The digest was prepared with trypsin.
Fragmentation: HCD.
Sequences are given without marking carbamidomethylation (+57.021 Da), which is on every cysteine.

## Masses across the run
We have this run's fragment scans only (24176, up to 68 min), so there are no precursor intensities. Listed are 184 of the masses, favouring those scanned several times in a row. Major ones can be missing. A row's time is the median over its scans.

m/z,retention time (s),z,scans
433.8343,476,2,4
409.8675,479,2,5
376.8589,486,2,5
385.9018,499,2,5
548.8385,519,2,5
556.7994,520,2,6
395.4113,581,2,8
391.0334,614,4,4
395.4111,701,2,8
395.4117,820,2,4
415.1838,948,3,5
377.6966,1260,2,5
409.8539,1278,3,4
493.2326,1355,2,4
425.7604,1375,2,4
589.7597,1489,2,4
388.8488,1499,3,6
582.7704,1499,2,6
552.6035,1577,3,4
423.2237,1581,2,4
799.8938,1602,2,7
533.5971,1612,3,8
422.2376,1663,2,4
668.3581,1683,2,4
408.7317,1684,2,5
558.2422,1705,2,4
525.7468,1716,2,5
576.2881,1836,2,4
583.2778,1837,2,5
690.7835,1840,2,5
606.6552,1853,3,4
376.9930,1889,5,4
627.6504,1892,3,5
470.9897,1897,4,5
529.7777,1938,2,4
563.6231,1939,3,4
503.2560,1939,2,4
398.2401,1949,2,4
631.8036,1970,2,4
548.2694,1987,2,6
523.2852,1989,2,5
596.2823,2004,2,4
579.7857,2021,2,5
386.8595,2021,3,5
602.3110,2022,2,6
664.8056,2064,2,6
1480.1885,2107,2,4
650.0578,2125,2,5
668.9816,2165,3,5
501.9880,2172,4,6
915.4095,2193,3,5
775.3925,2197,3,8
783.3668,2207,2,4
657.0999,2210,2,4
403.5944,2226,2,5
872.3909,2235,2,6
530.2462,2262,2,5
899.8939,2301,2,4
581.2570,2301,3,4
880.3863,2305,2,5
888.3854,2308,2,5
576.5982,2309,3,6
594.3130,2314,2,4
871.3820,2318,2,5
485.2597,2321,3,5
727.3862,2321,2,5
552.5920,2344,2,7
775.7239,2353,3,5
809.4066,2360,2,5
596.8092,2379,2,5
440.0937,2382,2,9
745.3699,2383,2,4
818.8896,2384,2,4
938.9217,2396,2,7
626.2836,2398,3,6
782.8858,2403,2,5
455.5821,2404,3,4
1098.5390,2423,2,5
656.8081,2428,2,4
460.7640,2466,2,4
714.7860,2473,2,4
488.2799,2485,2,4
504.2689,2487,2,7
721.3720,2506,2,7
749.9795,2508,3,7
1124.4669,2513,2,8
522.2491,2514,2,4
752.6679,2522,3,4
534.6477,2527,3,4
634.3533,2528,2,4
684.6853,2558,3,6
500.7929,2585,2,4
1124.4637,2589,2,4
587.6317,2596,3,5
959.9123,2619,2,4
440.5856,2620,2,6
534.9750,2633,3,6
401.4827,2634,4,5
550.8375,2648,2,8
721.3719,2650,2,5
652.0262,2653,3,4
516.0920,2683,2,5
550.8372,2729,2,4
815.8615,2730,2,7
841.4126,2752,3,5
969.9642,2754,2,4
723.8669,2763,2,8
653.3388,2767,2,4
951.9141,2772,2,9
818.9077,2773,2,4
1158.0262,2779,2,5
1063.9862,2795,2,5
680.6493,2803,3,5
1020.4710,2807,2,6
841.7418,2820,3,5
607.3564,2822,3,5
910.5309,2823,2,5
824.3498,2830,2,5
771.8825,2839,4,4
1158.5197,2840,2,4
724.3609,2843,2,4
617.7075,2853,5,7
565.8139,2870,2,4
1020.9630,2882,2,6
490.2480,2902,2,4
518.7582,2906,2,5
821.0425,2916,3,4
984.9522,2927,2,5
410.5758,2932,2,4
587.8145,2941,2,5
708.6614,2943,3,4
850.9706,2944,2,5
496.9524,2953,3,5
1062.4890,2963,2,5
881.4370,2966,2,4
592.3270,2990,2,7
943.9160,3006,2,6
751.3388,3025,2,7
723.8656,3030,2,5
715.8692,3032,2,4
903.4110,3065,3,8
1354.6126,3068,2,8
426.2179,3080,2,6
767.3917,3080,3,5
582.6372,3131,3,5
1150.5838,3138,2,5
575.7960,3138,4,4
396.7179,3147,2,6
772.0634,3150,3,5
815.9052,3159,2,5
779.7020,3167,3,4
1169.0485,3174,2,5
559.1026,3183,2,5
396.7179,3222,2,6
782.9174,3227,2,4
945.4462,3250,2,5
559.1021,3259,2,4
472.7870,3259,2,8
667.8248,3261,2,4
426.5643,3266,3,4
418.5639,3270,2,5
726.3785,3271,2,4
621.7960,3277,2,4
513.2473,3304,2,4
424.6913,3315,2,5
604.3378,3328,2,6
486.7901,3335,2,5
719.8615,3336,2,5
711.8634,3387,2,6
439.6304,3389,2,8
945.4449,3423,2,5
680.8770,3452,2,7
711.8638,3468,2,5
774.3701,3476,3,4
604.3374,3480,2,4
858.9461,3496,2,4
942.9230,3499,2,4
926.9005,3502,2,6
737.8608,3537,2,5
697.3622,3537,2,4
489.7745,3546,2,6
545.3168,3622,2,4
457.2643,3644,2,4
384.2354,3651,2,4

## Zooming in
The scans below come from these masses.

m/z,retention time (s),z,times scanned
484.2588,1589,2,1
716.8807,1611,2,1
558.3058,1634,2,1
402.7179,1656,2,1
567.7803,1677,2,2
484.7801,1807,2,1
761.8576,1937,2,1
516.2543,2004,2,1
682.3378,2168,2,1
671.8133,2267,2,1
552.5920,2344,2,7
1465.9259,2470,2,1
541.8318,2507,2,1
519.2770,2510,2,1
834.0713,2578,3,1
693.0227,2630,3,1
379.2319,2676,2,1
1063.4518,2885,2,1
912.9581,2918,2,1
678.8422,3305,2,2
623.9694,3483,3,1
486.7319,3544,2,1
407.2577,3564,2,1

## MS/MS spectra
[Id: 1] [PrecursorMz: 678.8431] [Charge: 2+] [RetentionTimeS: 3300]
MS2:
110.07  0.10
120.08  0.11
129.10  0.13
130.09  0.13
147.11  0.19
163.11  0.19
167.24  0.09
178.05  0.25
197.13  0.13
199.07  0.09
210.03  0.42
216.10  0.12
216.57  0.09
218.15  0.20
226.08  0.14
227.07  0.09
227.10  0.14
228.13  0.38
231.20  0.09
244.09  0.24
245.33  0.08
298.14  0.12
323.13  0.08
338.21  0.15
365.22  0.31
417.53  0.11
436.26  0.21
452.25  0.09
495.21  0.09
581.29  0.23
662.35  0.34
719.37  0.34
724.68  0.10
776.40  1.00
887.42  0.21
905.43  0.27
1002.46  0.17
Likeliest peptide: [Gln->pyro-Glu]-QILNEGGPEAFAK, 0.99
Annotation: 120.08 -> F immonium, 129.10 -> y1-H2O, 130.09 -> y1-NH3, 147.11 -> y1, 197.13 -> a2, 216.10 -> int(NE-CO), 218.15 -> y2, 226.08 -> int(NE-H2O), 227.10 -> int(PE), 228.13 -> int(LN), 244.09 -> int(NE), 298.14 -> int(PEA), 338.21 -> b3, 365.22 -> y3, 436.26 -> y4, 452.25 -> b4, 581.29 -> b5, 662.35 -> y6, 719.37 -> y7, 776.40 -> y8, 887.42 -> y9-H2O, 905.43 -> y9, 1002.46 -> y10-NH3

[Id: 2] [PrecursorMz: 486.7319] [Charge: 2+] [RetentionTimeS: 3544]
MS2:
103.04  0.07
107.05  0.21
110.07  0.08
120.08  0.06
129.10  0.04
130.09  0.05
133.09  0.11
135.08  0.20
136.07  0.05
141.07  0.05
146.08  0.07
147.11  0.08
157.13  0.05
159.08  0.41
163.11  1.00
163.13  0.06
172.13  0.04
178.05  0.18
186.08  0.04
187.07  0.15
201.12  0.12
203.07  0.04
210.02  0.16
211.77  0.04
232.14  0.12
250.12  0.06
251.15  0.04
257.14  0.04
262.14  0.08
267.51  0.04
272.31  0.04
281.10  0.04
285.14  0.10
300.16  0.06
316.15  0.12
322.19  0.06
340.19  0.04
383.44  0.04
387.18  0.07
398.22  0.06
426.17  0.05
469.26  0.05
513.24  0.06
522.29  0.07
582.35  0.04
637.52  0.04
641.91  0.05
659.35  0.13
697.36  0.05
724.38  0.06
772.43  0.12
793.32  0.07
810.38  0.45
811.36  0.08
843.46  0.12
Likeliest peptide: unassigned
Some peaks fit a peptide that may have been co-isolated: DALSDLAIHFLDK (3+), giving 147.11 -> y1, 187.07 -> b2, 262.14 -> y2, 300.16 -> b3, 387.18 -> b4, 522.29 -> y4, 659.35 -> y5, 772.43 -> y6

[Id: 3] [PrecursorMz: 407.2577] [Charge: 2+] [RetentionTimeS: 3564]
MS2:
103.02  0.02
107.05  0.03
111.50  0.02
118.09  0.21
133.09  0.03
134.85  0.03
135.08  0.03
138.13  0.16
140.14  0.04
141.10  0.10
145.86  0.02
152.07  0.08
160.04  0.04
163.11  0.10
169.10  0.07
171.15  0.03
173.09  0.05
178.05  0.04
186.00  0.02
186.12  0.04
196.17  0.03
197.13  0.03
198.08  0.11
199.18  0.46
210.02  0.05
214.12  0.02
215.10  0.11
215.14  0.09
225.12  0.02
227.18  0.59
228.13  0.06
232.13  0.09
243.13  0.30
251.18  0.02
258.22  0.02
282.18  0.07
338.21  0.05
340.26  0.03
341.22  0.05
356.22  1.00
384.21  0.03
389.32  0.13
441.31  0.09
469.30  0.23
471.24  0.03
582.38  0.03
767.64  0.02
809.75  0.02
Likeliest peptide: IIELLNV, 0.95
Annotation: 118.09 -> y1, 199.18 -> a2, 214.12 -> y2-H2O, 215.10 -> y2-NH3, 215.14 -> int(IE-CO), 225.12 -> int(IE-H2O), 227.18 -> b2, 228.13 -> int(LN), 232.13 -> y2, 243.13 -> int(IE), 338.21 -> b3-H2O, 341.22 -> int(LLN), 356.22 -> b3, 441.31 -> a4, 469.30 -> b4, 582.38 -> b5

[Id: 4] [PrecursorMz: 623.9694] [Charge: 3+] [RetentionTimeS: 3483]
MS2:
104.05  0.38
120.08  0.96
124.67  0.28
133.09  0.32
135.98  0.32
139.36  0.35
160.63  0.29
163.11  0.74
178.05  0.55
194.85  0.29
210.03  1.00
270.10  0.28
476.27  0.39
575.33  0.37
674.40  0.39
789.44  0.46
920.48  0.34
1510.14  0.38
Likeliest peptide: TDPTYPAGFMDVVSIEK, 0.90
Annotation: 104.05 -> M immonium, 120.08 -> F immonium, 476.27 -> y4, 575.33 -> y5, 674.40 -> y6, 789.44 -> y7, 920.48 -> y8

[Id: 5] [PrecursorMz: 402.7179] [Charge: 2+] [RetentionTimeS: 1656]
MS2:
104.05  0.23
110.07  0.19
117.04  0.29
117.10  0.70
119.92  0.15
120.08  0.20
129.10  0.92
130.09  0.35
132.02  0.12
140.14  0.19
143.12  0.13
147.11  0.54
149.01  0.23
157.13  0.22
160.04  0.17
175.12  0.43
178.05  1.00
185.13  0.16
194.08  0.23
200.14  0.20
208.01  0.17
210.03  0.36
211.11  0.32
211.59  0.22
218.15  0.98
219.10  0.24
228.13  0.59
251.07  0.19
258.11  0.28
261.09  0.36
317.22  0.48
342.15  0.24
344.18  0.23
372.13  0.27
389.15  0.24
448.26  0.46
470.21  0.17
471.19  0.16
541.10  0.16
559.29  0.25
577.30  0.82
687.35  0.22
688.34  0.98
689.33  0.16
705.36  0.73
Likeliest peptide: VQEMVAK, 0.99
Annotation: 104.05 -> M immonium, 129.10 -> y1-H2O, 130.09 -> y1-NH3, 147.11 -> y1, 200.14 -> a2, 211.11 -> b2-NH3, 218.15 -> y2, 228.13 -> b2, 258.11 -> int(QE), 261.09 -> int(EM), 317.22 -> y3, 344.18 -> y6-H2O^2+, 389.15 -> int(QEM), 448.26 -> y4, 470.21 -> b4-H2O, 471.19 -> b4-NH3, 559.29 -> y5-H2O, 577.30 -> y5, 687.35 -> y6-H2O, 688.34 -> y6-NH3, 705.36 -> y6

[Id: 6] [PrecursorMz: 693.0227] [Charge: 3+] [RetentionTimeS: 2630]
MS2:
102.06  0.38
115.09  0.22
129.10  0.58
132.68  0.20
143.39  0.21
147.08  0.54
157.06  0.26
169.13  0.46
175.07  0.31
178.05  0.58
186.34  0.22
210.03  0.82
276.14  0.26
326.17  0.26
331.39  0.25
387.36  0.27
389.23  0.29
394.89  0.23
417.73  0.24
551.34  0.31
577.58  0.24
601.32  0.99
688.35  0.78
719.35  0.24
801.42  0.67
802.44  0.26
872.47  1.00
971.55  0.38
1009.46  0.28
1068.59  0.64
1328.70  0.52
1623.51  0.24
Likeliest peptide: SSEGIM[Oxidation]KPYPVALSPDLEK, 0.99
Annotation: 102.06 -> E immonium, 129.10 -> y1-H2O, 147.08 -> a2, 157.06 -> b2-H2O, 175.07 -> b2, 276.14 -> int(M[Oxidation]K), 326.17 -> int(PDL), 389.23 -> y3, 601.32 -> y5, 688.35 -> y6, 801.42 -> y7, 872.47 -> y8, 971.55 -> y9, 1009.46 -> b9, 1068.59 -> y10, 1328.70 -> y12

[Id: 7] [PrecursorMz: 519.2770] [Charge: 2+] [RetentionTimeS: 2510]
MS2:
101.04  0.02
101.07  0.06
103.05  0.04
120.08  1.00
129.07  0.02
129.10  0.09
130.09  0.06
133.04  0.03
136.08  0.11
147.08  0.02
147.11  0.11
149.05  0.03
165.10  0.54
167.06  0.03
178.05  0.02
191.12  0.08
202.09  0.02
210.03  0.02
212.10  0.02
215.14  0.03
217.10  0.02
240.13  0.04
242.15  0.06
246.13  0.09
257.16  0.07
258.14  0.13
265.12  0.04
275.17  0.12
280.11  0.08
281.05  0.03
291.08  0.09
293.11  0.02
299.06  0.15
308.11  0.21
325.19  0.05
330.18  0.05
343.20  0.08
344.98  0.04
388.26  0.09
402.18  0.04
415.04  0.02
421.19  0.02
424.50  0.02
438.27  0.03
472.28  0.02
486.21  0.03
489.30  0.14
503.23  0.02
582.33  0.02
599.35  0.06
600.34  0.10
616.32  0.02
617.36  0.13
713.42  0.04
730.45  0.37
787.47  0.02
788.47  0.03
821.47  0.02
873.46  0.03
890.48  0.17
Likeliest peptide: FCLQTLQK, 0.99
Annotation: 101.07 -> Q immonium, 120.08 -> F immonium, 129.10 -> y1-H2O, 130.09 -> y1-NH3, 133.04 -> C(cam) immonium, 147.11 -> y1, 215.14 -> int(TL), 242.15 -> int(LQ), 257.16 -> y2-H2O, 258.14 -> y2-NH3, 275.17 -> y2, 280.11 -> a2, 308.11 -> b2, 325.19 -> int(LQT-H2O), 343.20 -> int(LQT), 388.26 -> y3, 402.18 -> int(CLQ), 421.19 -> b3, 472.28 -> y4-NH3, 489.30 -> y4, 503.23 -> int(CLQT), 599.35 -> y5-H2O, 600.34 -> y5-NH3, 617.36 -> y5, 713.42 -> y6-NH3, 730.45 -> y6, 890.48 -> y7

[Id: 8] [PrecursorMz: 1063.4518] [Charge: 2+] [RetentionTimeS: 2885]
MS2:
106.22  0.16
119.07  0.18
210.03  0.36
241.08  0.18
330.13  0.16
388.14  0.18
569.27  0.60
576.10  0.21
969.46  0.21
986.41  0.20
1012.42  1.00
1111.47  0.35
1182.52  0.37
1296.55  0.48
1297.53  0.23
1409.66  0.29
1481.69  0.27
Likeliest peptide: EEEEEALNAVGYDDIGGCR, 0.90
Annotation: 241.08 -> b2-H2O, 330.13 -> int(EEA), 388.14 -> b3, 1012.42 -> y9, 1111.47 -> y10, 1182.52 -> y11, 1296.55 -> y12, 1409.66 -> y13

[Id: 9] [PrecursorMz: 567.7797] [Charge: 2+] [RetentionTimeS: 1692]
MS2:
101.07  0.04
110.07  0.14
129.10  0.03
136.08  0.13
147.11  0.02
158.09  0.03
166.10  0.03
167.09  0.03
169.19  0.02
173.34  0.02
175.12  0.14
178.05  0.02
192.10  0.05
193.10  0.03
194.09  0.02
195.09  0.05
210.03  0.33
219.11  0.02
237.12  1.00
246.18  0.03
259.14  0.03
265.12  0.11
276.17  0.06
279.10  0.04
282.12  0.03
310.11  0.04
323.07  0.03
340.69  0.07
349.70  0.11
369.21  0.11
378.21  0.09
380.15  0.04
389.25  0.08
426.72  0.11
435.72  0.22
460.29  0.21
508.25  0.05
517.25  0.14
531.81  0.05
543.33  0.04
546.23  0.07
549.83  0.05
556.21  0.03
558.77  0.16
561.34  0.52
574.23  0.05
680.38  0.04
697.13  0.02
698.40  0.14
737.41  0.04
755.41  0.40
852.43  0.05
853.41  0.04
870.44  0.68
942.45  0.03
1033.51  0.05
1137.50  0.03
Likeliest peptide: TYDGHTALTR, 0.99
Annotation: 110.07 -> H immonium, 136.08 -> Y immonium, 158.09 -> y1-NH3, 167.09 -> int(GH-CO), 175.12 -> y1, 195.09 -> int(GH), 237.12 -> a2, 259.14 -> y2-NH3, 265.12 -> b2, 276.17 -> y2, 279.10 -> int(YD), 310.11 -> int(DGH), 340.69 -> y6-H2O^2+, 349.70 -> y6^2+, 369.21 -> y7-H2O^2+, 378.21 -> y7^2+, 380.15 -> b3, 389.25 -> y3, 426.72 -> y8-H2O^2+, 435.72 -> y8^2+, 460.29 -> y4, 508.25 -> y9-H2O^2+, 517.25 -> y9^2+, 543.33 -> y5-H2O, 546.23 -> a5, 556.21 -> b5-H2O, 558.77 -> prec-H2O^2+, 561.34 -> y5, 574.23 -> b5, 680.38 -> y6-H2O, 698.40 -> y6, 737.41 -> y7-H2O, 755.41 -> y7, 852.43 -> y8-H2O, 853.41 -> y8-NH3, 870.44 -> y8, 1033.51 -> y9

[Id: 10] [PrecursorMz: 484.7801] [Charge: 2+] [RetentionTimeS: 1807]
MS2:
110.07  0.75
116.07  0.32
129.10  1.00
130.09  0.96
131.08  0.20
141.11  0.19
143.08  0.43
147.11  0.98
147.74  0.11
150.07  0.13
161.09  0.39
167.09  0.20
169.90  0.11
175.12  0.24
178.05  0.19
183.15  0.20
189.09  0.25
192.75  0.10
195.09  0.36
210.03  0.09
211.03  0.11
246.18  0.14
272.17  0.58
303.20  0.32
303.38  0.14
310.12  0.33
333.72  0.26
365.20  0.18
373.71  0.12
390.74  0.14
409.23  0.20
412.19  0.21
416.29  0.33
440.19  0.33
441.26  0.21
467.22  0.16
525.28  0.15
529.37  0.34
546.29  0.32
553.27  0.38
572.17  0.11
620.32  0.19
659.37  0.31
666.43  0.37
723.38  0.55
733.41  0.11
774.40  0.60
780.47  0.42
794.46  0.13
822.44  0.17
Likeliest peptide: STNHLLGVK, 0.99
Annotation: 110.07 -> H immonium, 129.10 -> y1-H2O, 130.09 -> y1-NH3, 147.11 -> y1, 161.09 -> a2, 189.09 -> b2, 246.18 -> y2, 303.20 -> y3, 333.72 -> y6^2+, 365.20 -> int(NHL), 390.74 -> y7^2+, 412.19 -> a4, 416.29 -> y4, 440.19 -> b4, 441.26 -> y8^2+, 529.37 -> y5, 553.27 -> b5, 666.43 -> y6, 723.38 -> b7, 780.47 -> y7, 822.44 -> b8

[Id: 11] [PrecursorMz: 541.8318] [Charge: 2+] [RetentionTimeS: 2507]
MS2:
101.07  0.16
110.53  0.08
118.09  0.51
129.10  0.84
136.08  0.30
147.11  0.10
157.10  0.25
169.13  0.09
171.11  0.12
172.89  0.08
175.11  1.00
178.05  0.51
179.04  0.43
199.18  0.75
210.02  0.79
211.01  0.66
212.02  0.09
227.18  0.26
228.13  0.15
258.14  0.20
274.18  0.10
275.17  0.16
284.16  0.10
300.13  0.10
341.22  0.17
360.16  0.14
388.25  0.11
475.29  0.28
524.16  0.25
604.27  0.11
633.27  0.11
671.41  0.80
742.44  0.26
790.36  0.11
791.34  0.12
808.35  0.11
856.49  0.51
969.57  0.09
Likeliest peptide: LLNAPVSLQK, 0.99
Annotation: 101.07 -> Q immonium, 129.10 -> y1-H2O, 147.11 -> y1, 199.18 -> a2, 227.18 -> b2, 258.14 -> y2-NH3, 275.17 -> y2, 284.16 -> int(PVS), 341.22 -> b3, 388.25 -> y3, 475.29 -> y4, 671.41 -> y6, 742.44 -> y7, 856.49 -> y8, 969.57 -> y9

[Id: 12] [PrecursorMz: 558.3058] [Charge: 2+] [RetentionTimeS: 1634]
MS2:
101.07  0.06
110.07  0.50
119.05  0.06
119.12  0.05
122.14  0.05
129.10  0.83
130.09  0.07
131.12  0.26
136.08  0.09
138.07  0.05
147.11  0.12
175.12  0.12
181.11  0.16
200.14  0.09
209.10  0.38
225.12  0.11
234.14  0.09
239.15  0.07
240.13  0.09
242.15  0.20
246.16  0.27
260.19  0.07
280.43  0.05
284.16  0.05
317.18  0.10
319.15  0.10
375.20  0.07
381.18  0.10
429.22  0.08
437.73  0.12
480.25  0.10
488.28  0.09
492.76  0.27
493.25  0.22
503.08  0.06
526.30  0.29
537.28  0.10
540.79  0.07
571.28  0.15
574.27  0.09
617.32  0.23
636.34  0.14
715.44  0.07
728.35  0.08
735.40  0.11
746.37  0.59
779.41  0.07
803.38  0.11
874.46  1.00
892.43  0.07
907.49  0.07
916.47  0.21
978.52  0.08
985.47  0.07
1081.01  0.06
Likeliest peptide: IQKEELEAR, 0.99
Annotation: 101.07 -> Q immonium, 175.12 -> y1, 225.12 -> b2-NH3, 242.15 -> b2, 246.16 -> y2, 375.20 -> y3, 429.22 -> y7-NH3^2+, 437.73 -> y7^2+, 488.28 -> y4, 492.76 -> y8-H2O^2+, 493.25 -> y8-NH3^2+, 617.32 -> y5, 728.35 -> y6-H2O, 746.37 -> y6, 874.46 -> y7

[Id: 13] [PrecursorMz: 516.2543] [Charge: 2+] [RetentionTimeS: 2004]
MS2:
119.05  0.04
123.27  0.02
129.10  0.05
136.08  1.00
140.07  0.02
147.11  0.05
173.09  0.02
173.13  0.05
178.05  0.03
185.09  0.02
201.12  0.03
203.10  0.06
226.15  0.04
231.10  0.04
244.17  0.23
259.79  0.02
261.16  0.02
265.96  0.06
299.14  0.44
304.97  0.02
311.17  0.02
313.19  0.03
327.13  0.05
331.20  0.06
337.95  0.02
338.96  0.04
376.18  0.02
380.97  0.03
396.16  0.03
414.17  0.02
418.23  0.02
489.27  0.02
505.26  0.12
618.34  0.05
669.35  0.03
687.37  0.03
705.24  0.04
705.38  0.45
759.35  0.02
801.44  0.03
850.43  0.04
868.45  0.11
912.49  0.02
Likeliest peptide: YYSISSSPK, 0.99
Annotation: 129.10 -> y1-H2O, 136.08 -> Y immonium, 147.11 -> y1, 173.13 -> int(SI-CO), 185.09 -> int(SP), 201.12 -> int(SI), 226.15 -> y2-H2O, 244.17 -> y2, 299.14 -> a2, 313.19 -> y3-H2O, 327.13 -> b2, 331.20 -> y3, 396.16 -> b3-H2O, 414.17 -> b3, 418.23 -> y4, 505.26 -> y5, 618.34 -> y6, 687.37 -> y7-H2O, 705.38 -> y7, 850.43 -> y8-H2O, 868.45 -> y8

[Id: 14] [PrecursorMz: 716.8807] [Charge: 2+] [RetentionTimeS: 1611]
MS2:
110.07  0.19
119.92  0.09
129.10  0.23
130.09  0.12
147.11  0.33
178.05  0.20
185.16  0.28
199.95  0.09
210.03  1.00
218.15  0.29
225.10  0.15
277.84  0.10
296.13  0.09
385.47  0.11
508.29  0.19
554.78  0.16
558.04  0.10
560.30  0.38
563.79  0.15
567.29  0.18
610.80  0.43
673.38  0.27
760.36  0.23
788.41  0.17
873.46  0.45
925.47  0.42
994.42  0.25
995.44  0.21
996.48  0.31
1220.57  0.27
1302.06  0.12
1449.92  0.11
Likeliest peptide: VISHAHDLPSSAAK, 0.99
Annotation: 110.07 -> H immonium, 129.10 -> y1-H2O, 130.09 -> y1-NH3, 147.11 -> y1, 185.16 -> a2, 218.15 -> y2, 225.10 -> int(SH), 296.13 -> int(SHA), 508.29 -> b5, 560.30 -> y6, 563.79 -> b11-H2O^2+, 567.29 -> y11^2+, 610.80 -> y12^2+, 673.38 -> y7, 760.36 -> b7, 788.41 -> y8, 873.46 -> b8, 925.47 -> y9

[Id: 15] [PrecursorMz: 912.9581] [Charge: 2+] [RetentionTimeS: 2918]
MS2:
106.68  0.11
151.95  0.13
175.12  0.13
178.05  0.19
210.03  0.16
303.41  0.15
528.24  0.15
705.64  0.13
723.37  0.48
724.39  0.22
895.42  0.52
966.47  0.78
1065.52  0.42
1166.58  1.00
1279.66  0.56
Likeliest peptide: GSSGSGLLTVAGDGSYQLR, 0.90
Annotation: 175.12 -> y1, 528.24 -> b7-H2O, 723.37 -> y6, 895.42 -> y8, 966.47 -> y9, 1065.52 -> y10, 1166.58 -> y11, 1279.66 -> y12

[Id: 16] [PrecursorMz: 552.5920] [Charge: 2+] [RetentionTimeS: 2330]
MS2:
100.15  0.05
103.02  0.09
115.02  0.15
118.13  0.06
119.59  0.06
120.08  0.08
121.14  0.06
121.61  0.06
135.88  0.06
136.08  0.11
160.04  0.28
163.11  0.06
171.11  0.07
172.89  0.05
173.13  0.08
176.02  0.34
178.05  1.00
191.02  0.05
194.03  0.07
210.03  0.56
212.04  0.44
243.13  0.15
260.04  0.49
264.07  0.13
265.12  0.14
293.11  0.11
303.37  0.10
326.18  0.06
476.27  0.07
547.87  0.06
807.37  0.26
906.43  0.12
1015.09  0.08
Likeliest peptide: no reliable match

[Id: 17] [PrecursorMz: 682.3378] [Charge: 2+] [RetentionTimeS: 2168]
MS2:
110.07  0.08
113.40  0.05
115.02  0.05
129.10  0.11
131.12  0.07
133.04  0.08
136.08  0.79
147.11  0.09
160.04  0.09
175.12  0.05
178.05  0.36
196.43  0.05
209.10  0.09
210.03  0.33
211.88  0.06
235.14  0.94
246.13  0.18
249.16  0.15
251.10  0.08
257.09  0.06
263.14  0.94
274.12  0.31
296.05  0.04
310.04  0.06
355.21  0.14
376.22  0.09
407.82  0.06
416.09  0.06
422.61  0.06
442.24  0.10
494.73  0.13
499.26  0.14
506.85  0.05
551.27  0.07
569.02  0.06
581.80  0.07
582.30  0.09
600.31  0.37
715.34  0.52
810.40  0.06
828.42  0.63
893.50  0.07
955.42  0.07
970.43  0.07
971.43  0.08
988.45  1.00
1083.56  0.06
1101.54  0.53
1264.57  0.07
Likeliest peptide: VYICIDTGSHAK, 0.99
Annotation: 110.07 -> H immonium, 129.10 -> y1-H2O, 133.04 -> C(cam) immonium, 136.08 -> Y immonium, 147.11 -> y1, 209.10 -> int(HA), 235.14 -> a2, 246.13 -> int(IC-CO), 263.14 -> b2, 274.12 -> int(IC), 355.21 -> y3, 376.22 -> b3, 442.24 -> y4, 494.73 -> y9^2+, 499.26 -> y5, 551.27 -> y10^2+, 582.30 -> y6-H2O, 600.31 -> y6, 715.34 -> y7, 828.42 -> y8, 971.43 -> y9-NH3, 988.45 -> y9, 1101.54 -> y10

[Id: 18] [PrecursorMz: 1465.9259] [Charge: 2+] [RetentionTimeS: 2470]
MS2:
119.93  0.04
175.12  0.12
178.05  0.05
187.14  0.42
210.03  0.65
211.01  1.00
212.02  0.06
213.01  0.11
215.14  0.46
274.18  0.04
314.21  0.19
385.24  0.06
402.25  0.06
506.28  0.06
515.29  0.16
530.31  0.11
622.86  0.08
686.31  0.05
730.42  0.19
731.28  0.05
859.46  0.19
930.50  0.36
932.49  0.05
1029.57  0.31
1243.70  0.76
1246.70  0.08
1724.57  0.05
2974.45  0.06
Likeliest peptide: no confident match

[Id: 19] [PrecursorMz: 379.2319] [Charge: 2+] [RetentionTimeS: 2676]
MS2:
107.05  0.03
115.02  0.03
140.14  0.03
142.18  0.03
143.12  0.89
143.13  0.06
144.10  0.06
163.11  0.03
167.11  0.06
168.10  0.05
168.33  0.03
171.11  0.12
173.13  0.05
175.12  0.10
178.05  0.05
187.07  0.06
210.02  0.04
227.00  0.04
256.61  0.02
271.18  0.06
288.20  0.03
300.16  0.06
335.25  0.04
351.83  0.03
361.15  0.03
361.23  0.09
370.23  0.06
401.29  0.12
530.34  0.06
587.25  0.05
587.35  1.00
Likeliest peptide: GLGELLR, 0.90
Annotation: 143.12 -> a2, 171.11 -> b2, 175.12 -> y1, 187.07 -> int(GE), 271.18 -> y2-NH3, 288.20 -> y2, 300.16 -> int(LGE), 370.23 -> prec-H2O^2+, 401.29 -> y3, 530.34 -> y4, 587.35 -> y5

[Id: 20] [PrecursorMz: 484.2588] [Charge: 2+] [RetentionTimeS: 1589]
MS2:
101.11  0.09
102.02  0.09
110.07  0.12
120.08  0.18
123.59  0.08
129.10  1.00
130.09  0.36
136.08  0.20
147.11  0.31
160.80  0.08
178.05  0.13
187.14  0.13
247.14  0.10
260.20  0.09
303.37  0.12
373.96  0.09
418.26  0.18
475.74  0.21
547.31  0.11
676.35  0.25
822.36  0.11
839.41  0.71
Likeliest peptide: KYEEASLK, 0.99
Annotation: 101.11 -> a1, 129.10 -> y1-H2O, 130.09 -> y1-NH3, 136.08 -> Y immonium, 147.11 -> y1, 260.20 -> y2, 418.26 -> y4, 475.74 -> prec-NH3^2+, 547.31 -> y5, 676.35 -> y6, 839.41 -> y7

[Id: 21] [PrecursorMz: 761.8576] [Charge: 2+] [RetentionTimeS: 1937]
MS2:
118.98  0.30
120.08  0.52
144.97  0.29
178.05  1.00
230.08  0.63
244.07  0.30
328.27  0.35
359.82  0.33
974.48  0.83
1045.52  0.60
Likeliest peptide: NDFTAAEEDQVRK, 0.90
Annotation: 120.08 -> F immonium, 230.08 -> b2, 974.48 -> y8, 1045.52 -> y9

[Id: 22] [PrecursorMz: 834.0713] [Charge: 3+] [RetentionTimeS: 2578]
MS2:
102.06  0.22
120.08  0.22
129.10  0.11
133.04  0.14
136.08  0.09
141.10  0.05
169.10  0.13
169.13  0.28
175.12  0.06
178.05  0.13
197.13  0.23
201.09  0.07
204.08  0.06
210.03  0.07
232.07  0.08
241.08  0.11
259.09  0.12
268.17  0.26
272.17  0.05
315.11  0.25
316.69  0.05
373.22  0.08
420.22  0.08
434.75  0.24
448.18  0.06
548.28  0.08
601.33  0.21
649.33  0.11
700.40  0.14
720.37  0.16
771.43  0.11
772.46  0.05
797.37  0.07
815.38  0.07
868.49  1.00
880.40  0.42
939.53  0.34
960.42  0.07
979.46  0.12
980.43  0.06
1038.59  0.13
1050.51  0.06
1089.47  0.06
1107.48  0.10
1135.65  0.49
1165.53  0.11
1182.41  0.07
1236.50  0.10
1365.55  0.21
Likeliest peptide: not identified

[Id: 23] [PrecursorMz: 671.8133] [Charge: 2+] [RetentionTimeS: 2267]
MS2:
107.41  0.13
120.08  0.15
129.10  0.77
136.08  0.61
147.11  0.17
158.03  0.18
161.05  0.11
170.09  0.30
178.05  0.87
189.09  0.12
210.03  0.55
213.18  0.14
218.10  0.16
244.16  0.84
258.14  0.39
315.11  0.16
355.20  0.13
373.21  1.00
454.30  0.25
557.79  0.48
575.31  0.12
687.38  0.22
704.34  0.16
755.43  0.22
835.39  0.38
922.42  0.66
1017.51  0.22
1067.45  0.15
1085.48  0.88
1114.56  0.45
Likeliest peptide: SGIYSMETTPEK, 0.99
Annotation: 129.10 -> y1-H2O, 136.08 -> Y immonium, 147.11 -> y1, 258.14 -> b3, 373.21 -> y3, 575.31 -> y5, 835.39 -> y7, 922.42 -> y8, 1085.48 -> y9

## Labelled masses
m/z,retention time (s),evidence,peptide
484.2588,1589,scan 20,KYEEASLK
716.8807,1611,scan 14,VISHAHDLPSSAAK
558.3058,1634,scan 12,IQKEELEAR
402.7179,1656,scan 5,VQEMVAK
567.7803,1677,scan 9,TYDGHTALTR
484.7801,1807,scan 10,STNHLLGVK
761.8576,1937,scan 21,NDFTAAEEDQVRK
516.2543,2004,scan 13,YYSISSSPK
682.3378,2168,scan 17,VYICIDTGSHAK
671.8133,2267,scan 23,SGIYSMETTPEK
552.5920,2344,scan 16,not assigned
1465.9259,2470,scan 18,not assigned
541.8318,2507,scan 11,LLNAPVSLQK
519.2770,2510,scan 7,FCLQTLQK
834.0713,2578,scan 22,not assigned
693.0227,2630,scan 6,SSEGIM[Oxidation]KPYPVALSPDLEK
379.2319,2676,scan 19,GLGELLR
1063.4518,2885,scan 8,EEEEEALNAVGYDDIGGCR
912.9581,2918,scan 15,GSSGSGLLTVAGDGSYQLR
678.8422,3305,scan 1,[Gln->pyro-Glu]-QILNEGGPEAFAK
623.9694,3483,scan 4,TDPTYPAGFMDVVSIEK
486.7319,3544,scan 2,not assigned
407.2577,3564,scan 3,IIELLNV